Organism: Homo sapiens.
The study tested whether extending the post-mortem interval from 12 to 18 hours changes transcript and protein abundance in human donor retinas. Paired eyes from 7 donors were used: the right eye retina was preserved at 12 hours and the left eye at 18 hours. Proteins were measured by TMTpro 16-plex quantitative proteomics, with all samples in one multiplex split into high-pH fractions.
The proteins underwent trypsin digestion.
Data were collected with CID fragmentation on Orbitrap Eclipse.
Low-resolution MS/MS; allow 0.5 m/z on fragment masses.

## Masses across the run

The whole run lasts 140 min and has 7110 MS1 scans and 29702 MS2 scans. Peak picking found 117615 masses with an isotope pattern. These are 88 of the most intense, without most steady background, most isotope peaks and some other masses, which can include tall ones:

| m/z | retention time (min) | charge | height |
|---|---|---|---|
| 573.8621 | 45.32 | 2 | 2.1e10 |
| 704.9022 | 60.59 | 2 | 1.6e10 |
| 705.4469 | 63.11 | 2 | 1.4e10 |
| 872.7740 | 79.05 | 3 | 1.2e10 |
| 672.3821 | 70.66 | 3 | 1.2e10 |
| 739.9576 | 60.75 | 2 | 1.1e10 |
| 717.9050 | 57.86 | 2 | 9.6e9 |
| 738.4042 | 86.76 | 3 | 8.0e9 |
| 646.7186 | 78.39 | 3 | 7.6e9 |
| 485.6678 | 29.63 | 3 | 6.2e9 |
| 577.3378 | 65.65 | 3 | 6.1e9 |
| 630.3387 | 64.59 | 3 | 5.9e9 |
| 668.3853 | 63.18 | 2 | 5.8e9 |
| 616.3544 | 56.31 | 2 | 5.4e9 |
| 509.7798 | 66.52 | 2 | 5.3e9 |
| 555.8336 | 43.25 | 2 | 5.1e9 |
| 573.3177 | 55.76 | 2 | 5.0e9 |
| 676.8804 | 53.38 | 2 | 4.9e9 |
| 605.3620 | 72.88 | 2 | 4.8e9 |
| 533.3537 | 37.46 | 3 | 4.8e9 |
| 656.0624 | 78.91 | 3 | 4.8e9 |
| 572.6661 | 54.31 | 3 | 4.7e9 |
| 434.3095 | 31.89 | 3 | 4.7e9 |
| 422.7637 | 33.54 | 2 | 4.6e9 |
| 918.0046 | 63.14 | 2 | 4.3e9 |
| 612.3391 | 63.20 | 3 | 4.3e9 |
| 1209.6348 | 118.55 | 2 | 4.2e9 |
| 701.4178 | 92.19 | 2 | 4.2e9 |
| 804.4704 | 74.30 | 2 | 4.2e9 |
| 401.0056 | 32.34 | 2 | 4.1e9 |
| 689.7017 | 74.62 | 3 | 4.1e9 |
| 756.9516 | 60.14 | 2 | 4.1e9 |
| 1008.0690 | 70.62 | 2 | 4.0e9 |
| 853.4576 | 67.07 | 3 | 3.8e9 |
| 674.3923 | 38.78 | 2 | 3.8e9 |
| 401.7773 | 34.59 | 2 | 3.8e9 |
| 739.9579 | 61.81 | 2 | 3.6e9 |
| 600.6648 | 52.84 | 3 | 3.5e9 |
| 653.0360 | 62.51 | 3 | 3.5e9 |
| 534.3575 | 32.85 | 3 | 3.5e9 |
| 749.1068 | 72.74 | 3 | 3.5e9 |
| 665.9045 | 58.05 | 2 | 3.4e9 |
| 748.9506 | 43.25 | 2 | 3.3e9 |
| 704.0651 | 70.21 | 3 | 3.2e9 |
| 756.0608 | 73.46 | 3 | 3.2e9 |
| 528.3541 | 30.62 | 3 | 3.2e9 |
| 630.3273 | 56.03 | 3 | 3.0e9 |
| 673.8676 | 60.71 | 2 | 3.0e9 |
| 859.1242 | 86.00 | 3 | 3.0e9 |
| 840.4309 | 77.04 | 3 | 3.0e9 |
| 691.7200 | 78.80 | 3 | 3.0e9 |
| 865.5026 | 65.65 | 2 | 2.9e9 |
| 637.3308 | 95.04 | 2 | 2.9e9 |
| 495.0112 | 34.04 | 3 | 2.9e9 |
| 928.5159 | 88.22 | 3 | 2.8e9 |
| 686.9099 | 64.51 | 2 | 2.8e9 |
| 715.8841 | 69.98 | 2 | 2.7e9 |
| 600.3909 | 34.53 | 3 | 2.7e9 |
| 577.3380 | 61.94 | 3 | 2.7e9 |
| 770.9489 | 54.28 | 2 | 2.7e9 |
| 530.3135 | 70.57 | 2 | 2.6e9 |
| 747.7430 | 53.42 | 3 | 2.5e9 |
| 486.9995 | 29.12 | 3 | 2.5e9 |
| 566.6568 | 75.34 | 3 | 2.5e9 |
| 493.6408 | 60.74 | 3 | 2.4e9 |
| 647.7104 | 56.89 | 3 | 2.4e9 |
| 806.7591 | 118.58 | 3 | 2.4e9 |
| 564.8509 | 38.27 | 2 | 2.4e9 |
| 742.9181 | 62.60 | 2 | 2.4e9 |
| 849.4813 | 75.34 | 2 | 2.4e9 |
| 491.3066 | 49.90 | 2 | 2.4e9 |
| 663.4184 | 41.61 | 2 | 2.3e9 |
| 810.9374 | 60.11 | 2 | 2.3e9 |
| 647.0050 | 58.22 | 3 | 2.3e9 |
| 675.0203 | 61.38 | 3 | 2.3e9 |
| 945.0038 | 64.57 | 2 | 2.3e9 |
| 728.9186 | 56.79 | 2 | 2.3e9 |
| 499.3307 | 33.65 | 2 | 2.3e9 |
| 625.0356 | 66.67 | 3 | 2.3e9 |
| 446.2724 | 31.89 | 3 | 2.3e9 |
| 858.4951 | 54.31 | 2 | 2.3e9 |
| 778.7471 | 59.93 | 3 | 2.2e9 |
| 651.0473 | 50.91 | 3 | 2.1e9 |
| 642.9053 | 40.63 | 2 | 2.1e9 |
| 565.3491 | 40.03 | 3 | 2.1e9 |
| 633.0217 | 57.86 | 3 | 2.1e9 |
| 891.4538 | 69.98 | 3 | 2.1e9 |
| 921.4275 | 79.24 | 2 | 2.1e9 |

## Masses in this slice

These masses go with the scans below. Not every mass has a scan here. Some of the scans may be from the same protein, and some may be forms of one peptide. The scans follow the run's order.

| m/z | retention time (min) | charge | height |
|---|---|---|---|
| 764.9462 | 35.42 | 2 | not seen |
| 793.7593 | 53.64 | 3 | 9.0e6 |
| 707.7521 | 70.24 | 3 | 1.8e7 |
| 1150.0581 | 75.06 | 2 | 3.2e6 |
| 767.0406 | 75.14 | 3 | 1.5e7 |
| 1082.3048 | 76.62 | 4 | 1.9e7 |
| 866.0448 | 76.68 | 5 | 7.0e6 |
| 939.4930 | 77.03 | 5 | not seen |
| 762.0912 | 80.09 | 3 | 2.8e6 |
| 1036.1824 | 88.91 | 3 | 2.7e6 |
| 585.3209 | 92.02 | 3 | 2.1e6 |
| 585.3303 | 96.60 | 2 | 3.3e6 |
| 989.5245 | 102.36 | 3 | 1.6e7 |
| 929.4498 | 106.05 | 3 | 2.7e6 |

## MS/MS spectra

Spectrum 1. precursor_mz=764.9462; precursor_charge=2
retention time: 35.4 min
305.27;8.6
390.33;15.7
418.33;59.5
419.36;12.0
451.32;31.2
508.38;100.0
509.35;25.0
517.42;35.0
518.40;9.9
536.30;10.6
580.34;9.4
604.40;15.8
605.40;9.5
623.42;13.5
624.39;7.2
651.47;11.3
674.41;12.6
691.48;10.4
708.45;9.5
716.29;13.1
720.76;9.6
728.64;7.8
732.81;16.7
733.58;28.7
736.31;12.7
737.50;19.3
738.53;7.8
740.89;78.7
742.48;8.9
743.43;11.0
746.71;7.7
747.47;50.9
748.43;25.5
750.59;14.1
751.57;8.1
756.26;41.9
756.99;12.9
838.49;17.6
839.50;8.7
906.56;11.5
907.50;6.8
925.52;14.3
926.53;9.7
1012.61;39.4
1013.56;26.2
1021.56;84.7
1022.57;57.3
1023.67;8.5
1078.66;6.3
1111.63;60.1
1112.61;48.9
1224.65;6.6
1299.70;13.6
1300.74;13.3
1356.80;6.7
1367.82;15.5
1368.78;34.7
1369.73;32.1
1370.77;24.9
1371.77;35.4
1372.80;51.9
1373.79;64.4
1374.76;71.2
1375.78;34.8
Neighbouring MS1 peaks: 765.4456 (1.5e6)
Suggested sequence: (tmtpro)-IVSSSQDGK(tmtpro)
Reliability: 99%
Other possibilities: none
Identified fragments: 390.33: a1+; 418.33: b1+; 419.36: b1+ isotope; 451.32: y1+; 508.38: y2+; 509.35: y2+ isotope; 517.42: b2+; 518.40: b2+ isotope; 604.40: b3+; 623.42: y3+; 624.39: y3+ isotope; 691.48: b4+; 756.26: precursor-H2O++; 838.49: y5+; 839.50: y5+ isotope; 906.56: b6+; 925.52: y6+; 926.53: y6+ isotope; 1012.61: y7+; 1013.56: y7+ isotope; 1021.56: b7+; 1022.57: b7+ isotope; 1078.66: b8+; 1111.63: y8+; 1112.61: y8+ isotope

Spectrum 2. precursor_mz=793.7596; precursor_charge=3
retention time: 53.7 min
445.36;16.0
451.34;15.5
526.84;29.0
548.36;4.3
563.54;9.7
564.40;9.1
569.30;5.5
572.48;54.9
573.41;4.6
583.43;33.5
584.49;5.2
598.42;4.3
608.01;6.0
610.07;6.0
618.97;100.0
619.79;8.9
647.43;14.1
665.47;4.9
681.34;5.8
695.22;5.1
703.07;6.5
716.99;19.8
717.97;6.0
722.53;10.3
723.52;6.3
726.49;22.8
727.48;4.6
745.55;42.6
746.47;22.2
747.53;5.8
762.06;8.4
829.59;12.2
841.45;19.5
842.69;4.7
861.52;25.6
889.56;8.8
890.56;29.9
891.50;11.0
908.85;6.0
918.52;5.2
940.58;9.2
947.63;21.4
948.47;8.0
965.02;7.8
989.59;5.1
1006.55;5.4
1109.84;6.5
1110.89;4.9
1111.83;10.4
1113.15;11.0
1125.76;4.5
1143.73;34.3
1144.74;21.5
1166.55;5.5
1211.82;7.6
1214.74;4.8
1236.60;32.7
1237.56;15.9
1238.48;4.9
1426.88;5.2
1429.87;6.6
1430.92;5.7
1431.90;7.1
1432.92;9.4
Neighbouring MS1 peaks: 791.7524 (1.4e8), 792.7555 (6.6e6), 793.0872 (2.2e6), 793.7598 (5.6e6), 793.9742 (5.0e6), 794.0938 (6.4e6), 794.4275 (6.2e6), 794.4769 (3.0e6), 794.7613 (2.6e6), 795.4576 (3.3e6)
Suggested sequence: (tmtpro)-DC(cam)DGHYLAPVGPAGTLK(tmtpro)
Reliability: 99%
Other possibilities: none
Identified fragments: 445.36: b5++; 451.34: y1+; 526.84: b6++; 563.54: y9-H2O++; 564.40: y2+; 572.48: y9++; 583.43: b7++; 608.01: y10++; 618.97: b8++; 647.43: y3-H2O+; 665.47: y3+; 695.22: b3+; 716.99: b10++; 722.53: y4+; 723.52: y4+ isotope; 745.55: b11++; 829.59: b13++; 890.56: y6+; 891.50: y6+ isotope; 947.63: y7+; 948.47: y7+ isotope; 965.02: b16++; 1125.76: y9-H2O+; 1143.73: y9+; 1144.74: y9+ isotope; 1214.74: y10+; 1236.60: b8+; 1237.56: b8+ isotope

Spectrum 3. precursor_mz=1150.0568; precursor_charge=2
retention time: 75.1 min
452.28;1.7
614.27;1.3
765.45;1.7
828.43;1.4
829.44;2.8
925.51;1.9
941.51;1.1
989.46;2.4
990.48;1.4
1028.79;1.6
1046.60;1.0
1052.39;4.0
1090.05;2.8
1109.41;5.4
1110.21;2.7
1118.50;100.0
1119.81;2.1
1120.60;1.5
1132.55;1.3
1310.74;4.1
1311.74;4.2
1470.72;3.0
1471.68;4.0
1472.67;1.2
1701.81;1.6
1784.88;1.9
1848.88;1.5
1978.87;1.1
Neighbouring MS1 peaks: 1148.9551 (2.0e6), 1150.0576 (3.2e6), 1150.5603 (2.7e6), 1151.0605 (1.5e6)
Suggested sequence: (tmtpro)-FM(ox)TEC(cam)PSGQLTLYEFR
Reliability: 90%
Other possibilities: none
Identified fragments: 452.28: b1+; 614.27: y4+; 828.43: y6+; 829.44: b4+; 941.51: y7+; 989.46: b5+; 990.48: b5+ isotope; 1310.74: y11+; 1311.74: y11+ isotope; 1470.72: y12+; 1471.68: b10+; 1472.67: b10+ isotope; 1848.88: b13+

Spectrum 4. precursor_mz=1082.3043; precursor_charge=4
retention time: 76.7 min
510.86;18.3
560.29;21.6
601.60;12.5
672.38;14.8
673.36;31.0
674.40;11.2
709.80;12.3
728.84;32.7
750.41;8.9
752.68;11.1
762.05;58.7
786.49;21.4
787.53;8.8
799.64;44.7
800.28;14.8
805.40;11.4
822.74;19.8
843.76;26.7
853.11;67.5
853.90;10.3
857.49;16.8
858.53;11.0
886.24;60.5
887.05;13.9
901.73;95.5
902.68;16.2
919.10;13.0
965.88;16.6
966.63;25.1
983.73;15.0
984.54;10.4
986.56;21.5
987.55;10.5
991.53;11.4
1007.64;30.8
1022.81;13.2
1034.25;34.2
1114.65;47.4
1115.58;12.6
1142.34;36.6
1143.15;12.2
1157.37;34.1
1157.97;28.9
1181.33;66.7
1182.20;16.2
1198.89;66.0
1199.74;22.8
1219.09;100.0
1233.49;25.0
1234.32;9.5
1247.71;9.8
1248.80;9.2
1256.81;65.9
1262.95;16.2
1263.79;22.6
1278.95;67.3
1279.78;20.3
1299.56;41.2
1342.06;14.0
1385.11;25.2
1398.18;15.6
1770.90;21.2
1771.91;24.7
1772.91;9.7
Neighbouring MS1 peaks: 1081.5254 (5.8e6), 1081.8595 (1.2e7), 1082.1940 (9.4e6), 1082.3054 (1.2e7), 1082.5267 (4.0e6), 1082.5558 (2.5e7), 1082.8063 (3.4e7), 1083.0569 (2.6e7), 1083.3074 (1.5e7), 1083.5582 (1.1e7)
Suggested sequence: (tmtpro)-K(tmtpro)APDAGGC(cam)LHADPDLGVLC(cam)PTGC(cam)QLQEALLQQER
Reliability: 99%
Other possibilities: none
Identified fragments: 510.86: b4++; 560.29: y4+; 673.36: y5+; 674.40: y5+ isotope; 762.05: b17+++; 786.49: y6+; 787.53: y6+ isotope; 799.64: b18+++; 853.11: b19+++; 857.49: y7+; 858.53: y7+ isotope; 886.24: y15++; 901.73: b12++; 919.10: b21+++; 965.88: y16++; 986.56: y8+; 987.55: y8+ isotope; 991.53: b23+++; 1007.64: b14++; 1022.81: y17++; 1034.25: b24+++; 1114.65: y9+; 1115.58: y9+ isotope; 1142.34: b17++; 1157.37: y20++; 1181.33: b28+++; 1198.89: b18++; 1262.95: y22++; 1278.95: b19++; 1342.06: b32+++; 1770.90: y15+; 1771.91: y15+ isotope

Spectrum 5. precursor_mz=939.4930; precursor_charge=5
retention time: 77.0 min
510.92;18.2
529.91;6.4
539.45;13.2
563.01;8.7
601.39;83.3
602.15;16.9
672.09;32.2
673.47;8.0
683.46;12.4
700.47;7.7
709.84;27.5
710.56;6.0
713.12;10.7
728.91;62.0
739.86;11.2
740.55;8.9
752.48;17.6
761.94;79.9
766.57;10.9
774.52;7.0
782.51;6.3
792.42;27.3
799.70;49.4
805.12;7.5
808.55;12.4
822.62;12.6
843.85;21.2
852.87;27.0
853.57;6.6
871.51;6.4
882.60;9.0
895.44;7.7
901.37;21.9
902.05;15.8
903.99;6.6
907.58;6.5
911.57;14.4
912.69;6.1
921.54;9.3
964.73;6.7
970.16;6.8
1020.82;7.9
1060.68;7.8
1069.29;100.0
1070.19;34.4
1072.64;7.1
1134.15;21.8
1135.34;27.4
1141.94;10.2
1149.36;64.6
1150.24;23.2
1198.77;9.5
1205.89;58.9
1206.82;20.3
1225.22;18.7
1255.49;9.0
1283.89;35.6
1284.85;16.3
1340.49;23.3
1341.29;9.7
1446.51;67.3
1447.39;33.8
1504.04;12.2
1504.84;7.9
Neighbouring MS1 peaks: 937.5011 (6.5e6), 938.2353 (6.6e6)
Suggested sequence: (tmtpro)-K(tmtpro)APDAGGC(cam)LHADPDLGVLC(cam)PTGC(cam)QLQEALLQQERPIR picked at isotope +1
Reliability: 90%
Other possibilities: none
Identified fragments: 510.92: b4++; 683.46: b8++; 713.12: y18+++; 739.86: b9++; 766.57: y19+++; 799.70: b18+++; 808.55: b2+ or b10++; 843.85: b11++; 901.37: b12++; 964.73: y25+++; 970.16: y16++; 1069.29: y18++; 1149.36: y19++; 1198.77: b18++; 1205.89: y20++ or b7+; 1225.22: y33+++; 1255.49: y21++; 1283.89: y22++; 1340.49: y23++; 1446.51: y25++; 1504.04: y26++

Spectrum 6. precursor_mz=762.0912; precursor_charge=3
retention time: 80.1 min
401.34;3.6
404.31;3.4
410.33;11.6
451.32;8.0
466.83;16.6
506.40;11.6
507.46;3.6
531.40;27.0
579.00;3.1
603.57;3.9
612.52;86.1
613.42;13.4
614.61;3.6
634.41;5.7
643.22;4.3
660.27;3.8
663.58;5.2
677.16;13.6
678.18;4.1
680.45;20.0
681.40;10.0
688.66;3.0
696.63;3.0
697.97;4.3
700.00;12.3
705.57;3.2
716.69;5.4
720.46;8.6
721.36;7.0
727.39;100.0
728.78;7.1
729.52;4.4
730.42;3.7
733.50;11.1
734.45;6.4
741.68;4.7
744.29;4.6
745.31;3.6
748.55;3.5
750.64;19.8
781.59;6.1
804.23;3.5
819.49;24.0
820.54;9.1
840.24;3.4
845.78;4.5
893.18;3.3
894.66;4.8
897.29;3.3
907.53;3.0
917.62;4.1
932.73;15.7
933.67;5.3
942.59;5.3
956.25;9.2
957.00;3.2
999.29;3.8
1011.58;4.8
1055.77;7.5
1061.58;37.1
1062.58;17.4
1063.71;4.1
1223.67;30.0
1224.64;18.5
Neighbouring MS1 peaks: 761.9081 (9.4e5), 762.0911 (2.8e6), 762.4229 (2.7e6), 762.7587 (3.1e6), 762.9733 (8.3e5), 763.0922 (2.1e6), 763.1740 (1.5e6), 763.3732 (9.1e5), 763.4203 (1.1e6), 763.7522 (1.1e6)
Suggested sequence: (tmtpro)-QTWVLEPDPGQGTAVLLR
Reliability: 90%
Other possibilities: none
Identified fragments: 401.34: y3+; 410.33: b4++; 466.83: b5++; 506.40: y10++ or a2+; 531.40: b6++; 612.52: y12++; 677.16: y13++ or b9-H2O++; 720.46: b3+; 729.52: y7+; 733.50: y14++; 819.49: b4+; 820.54: b4+ isotope; 893.18: b14++; 942.59: b15++; 1011.58: y10+; 1055.77: b17++; 1061.58: b6+; 1062.58: b6+ isotope; 1223.67: y12+; 1224.64: y12+ isotope

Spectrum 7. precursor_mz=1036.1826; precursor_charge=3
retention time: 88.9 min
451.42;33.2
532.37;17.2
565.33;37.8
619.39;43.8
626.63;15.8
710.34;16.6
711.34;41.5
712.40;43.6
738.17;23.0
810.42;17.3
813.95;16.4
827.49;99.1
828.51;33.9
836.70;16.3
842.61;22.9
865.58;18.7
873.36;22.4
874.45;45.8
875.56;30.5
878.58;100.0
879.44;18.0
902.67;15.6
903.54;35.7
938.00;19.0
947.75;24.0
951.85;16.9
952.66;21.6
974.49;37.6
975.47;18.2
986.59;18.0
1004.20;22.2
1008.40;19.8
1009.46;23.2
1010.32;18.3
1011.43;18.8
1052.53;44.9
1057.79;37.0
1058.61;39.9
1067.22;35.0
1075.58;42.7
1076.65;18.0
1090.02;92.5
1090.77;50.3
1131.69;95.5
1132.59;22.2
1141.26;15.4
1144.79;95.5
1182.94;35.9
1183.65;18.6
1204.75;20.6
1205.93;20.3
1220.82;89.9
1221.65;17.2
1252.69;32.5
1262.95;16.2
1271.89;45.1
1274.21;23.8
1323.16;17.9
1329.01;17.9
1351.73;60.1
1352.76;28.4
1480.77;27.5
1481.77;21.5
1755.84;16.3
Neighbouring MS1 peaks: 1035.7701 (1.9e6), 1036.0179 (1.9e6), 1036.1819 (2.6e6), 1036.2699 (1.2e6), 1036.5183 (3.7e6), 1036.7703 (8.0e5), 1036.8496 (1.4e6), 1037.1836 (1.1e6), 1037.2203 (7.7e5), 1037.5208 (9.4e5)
Suggested sequence: (tmtpro)-NLSPSASQYVEQM(ox)FETFDFNK(tmtpro)
Reliability: 99%
Other possibilities: none
Identified fragments: 451.42: y1+; 532.37: b2+; 565.33: y2+; 619.39: b3+; 712.40: y3+; 810.42: y4-NH3+; 813.95: y10++; 827.49: y4+; 828.51: y4+ isotope; 874.45: b6+; 875.56: b6+ isotope; 878.58: y11++ or b13++; 951.85: b14++; 974.49: y5+; 975.47: y5+ isotope; 1009.46: y13++; 1067.22: b16++; 1075.58: y6+; 1076.65: y6+ isotope; 1131.69: b17-H2O++; 1204.75: y7+; 1252.69: b9+; 1271.89: b19++; 1329.01: b20++; 1351.73: y8+ or b10+; 1480.77: b11+; 1481.77: b11+ isotope; 1755.84: y11+ or b13+

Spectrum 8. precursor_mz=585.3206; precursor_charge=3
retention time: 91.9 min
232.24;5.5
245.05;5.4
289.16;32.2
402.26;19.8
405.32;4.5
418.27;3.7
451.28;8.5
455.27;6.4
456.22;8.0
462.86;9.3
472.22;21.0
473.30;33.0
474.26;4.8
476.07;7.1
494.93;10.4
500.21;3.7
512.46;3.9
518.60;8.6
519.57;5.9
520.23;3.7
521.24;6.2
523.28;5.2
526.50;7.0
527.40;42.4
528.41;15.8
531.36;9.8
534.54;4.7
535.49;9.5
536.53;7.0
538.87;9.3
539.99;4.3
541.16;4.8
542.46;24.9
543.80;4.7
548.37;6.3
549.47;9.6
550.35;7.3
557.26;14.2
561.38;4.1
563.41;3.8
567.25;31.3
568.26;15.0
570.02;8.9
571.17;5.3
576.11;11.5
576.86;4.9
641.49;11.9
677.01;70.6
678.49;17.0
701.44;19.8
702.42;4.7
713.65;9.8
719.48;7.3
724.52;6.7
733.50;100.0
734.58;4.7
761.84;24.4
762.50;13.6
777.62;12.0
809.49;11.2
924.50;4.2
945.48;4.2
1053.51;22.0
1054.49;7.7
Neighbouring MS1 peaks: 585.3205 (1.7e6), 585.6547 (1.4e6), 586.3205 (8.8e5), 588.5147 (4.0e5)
Suggested sequence: (tmtpro)-IIFMDEIDAIGGR
Reliability: 99%
Other possibilities: none
Identified fragments: 232.24: y2+; 289.16: y3+; 402.26: y4+; 418.27: b1+; 455.27: y5-H2O+; 456.22: y5-NH3+; 462.86: b5++; 473.30: y5+; 474.26: y5+ isotope; 527.40: b6++; 531.36: b2+; 538.87: y10++; 641.49: b8++; 677.01: b9++; 678.49: b3+; 701.44: y7+; 702.42: y7+ isotope; 724.52: b10-H2O++; 733.50: b10++; 761.84: b11++; 809.49: b4+; 924.50: b5+; 945.48: y9+; 1053.51: b6+; 1054.49: b6+ isotope

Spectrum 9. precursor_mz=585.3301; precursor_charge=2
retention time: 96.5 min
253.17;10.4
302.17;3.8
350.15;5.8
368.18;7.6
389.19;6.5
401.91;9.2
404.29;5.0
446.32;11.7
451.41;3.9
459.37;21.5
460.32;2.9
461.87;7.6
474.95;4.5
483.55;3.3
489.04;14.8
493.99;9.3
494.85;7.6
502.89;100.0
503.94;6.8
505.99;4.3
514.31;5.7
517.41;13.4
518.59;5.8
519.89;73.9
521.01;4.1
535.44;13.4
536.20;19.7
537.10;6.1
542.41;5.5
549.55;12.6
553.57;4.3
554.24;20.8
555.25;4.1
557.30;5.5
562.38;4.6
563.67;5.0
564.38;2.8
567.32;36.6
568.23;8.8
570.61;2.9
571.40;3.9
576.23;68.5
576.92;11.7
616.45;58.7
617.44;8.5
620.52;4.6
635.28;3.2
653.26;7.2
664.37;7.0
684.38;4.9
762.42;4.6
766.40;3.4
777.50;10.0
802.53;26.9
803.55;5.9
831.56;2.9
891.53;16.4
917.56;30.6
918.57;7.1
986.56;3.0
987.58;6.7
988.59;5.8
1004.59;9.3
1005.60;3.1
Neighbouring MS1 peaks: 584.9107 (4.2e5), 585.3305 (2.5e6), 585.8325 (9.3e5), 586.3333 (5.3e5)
Suggested sequence: (tmtpro)-VIVWDSF
Reliability: 99%
Other possibilities: none
Identified fragments: 253.17: y2+; 350.15: y3-H2O+; 368.18: y3+; 404.29: b1+; 517.41: b2+; 518.59: b2+ isotope; 536.20: y4-H2O+; 537.10: y4-H2O+ isotope; 554.24: y4+; 555.25: y4+ isotope; 576.23: precursor-H2O++; 616.45: b3+; 617.44: b3+ isotope; 635.28: y5-H2O+; 653.26: y5+; 766.40: y6+; 802.53: b4+; 803.55: b4+ isotope; 917.56: b5+; 918.57: b5+ isotope; 986.56: b6-H2O+; 1004.59: b6+; 1005.60: b6+ isotope

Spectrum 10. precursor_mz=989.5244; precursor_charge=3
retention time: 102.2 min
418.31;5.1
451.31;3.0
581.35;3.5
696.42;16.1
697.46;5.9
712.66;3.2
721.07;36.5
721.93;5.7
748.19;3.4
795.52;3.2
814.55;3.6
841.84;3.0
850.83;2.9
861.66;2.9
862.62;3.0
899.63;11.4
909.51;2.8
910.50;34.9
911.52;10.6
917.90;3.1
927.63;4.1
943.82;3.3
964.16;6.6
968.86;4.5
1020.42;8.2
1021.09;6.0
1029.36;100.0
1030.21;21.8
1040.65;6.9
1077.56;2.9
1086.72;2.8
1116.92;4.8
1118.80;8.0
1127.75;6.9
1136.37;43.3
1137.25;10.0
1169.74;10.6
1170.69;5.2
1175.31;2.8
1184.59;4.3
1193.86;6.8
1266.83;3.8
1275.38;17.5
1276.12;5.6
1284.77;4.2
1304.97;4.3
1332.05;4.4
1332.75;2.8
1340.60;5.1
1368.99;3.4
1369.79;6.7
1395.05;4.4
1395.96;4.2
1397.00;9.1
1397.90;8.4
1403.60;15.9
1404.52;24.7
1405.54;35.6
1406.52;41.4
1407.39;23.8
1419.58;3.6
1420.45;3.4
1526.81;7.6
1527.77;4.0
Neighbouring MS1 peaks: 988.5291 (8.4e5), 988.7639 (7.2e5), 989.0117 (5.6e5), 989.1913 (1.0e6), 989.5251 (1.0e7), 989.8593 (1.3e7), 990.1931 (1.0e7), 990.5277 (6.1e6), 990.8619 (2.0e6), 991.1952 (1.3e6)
Suggested sequence: (tmtpro)-LYDVDGNGC(cam)IDRDELLTIIQAIR
Reliability: 99%
Other possibilities: none
Identified fragments: 418.31: b1+; 581.35: b2+; 696.42: b3+; 697.46: b3+ isotope; 721.07: y12++; 795.52: b4+; 814.55: y7+; 841.84: b12++; 899.63: b13++; 909.51: y8-H2O+; 910.50: b5+; 911.52: b5+ isotope; 927.63: y8+; 964.16: b14++; 1020.42: b15++; 1029.36: y18++; 1040.65: y9+; 1086.72: y19++; 1118.80: b17-H2O++; 1136.37: y20++; 1169.74: y10+; 1170.69: y10+ isotope; 1193.86: y21++; 1275.38: y22++; 1284.77: y11+; 1397.00: b22++; 1526.81: b11+; 1527.77: b11+ isotope

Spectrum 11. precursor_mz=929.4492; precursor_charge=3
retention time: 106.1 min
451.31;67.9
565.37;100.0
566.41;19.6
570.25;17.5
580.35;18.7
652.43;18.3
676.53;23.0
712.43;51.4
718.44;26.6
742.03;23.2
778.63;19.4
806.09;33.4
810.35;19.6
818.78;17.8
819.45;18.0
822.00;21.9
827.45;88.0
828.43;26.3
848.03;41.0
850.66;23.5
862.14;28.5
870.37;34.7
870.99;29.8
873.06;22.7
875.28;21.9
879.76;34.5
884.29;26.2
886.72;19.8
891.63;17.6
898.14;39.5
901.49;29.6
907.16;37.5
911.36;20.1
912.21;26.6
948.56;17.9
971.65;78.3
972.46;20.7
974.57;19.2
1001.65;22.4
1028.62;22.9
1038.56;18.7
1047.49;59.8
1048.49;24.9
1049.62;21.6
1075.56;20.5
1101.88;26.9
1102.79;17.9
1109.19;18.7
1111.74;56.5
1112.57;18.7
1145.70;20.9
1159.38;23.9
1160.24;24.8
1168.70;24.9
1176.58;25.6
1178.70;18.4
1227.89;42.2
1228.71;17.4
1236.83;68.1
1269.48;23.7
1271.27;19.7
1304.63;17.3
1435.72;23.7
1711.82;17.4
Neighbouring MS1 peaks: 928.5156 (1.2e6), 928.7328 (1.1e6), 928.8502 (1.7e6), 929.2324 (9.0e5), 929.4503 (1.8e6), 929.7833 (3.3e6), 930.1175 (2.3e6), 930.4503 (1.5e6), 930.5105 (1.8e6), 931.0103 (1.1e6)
Relative to scan 7, the neutral mass is about 320.20 Da lighter. The peaks in common include scan 7's y1+, y2+, y3+, y4+, y5+ and y6+. Moved by the same mass, divided by the ion's charge: that scan's b16++ to 907.16, b19++ to 1111.74, b20++ to 1168.70.
Suggested sequence: NLSPSASQYVEQMFETFDFNK(tmtpro)
Reliability: 99%
Other possibilities: none
Identified fragments: 451.31: y1+; 565.37: y2+; 566.41: y2+ isotope; 570.25: b6+; 676.53: y8++; 712.43: y3+; 718.44: b13++; 742.03: y9++; 806.09: y10++; 827.45: y4+; 828.43: y4+ isotope; 870.37: y11++; 898.14: b16-H2O++; 907.16: b16++; 948.56: b9+; 971.65: b17-H2O++; 974.57: y5+; 1001.65: y13++; 1047.49: b10+; 1048.49: b10+ isotope; 1075.56: y6+; 1109.19: y15++; 1111.74: b19++; 1168.70: b20++; 1176.58: b11+; 1236.83: y18++; 1271.27: y19-H2O++; 1304.63: b12+; 1435.72: b13+; 1711.82: b15+

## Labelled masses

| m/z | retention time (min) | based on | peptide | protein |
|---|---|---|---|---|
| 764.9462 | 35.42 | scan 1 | (tmtpro)-IVSSSQDGK(tmtpro) | GNB5 |
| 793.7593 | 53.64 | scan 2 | (tmtpro)-DC(cam)DGHYLAPVGPAGTLK(tmtpro) | FSCN2 |
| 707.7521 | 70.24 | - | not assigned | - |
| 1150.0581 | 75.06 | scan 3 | (tmtpro)-FM(ox)TEC(cam)PSGQLTLYEFR | GUCA1A |
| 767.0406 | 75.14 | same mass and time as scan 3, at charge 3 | (tmtpro)-FM(ox)TEC(cam)PSGQLTLYEFR | GUCA1A |
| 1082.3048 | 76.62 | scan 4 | (tmtpro)-K(tmtpro)APDAGGC(cam)LHADPDLGVLC(cam)PTGC(cam)QLQEALLQQER | FGB |
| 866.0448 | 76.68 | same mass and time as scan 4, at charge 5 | (tmtpro)-K(tmtpro)APDAGGC(cam)LHADPDLGVLC(cam)PTGC(cam)QLQEALLQQER | FGB |
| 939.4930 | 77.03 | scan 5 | (tmtpro)-K(tmtpro)APDAGGC(cam)LHADPDLGVLC(cam)PTGC(cam)QLQEALLQQERPIR picked at isotope +1 | FGB |
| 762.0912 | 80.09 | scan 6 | (tmtpro)-QTWVLEPDPGQGTAVLLR | FSCN2 |
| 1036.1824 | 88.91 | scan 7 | (tmtpro)-NLSPSASQYVEQM(ox)FETFDFNK(tmtpro) | GUCA1A |
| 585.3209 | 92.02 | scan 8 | (tmtpro)-IIFMDEIDAIGGR | PSMC6 |
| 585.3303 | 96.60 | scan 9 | (tmtpro)-VIVWDSF | GNB5 |
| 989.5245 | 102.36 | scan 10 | (tmtpro)-LYDVDGNGC(cam)IDRDELLTIIQAIR | GUCA1A |
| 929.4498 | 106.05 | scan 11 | NLSPSASQYVEQMFETFDFNK(tmtpro) | GUCA1A |

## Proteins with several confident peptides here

- Scans 1 and 9: 2 peptides of Guanine nucleotide-binding protein subunit beta-5 (GNB5, O14775). These scans cover residues 120-135 of its 395 residues.
- Scans 2 and 6: 2 peptides of Fascin-2 (FSCN2, O14926). These scans cover residues 44-61 and 223-239 of its 492 residues.
- Scans 3, 7, 10 and 11: 3 peptides of Guanylyl cyclase-activating protein 1 (GUCA1A, P43080). These scans cover residues 25-40, 47-67 and 98-120 of its 201 residues.
- Scans 4 and 5: 2 peptides of Fibrinogen beta chain (FGB, P02675). These scans cover residues 88-124 of its 491 residues.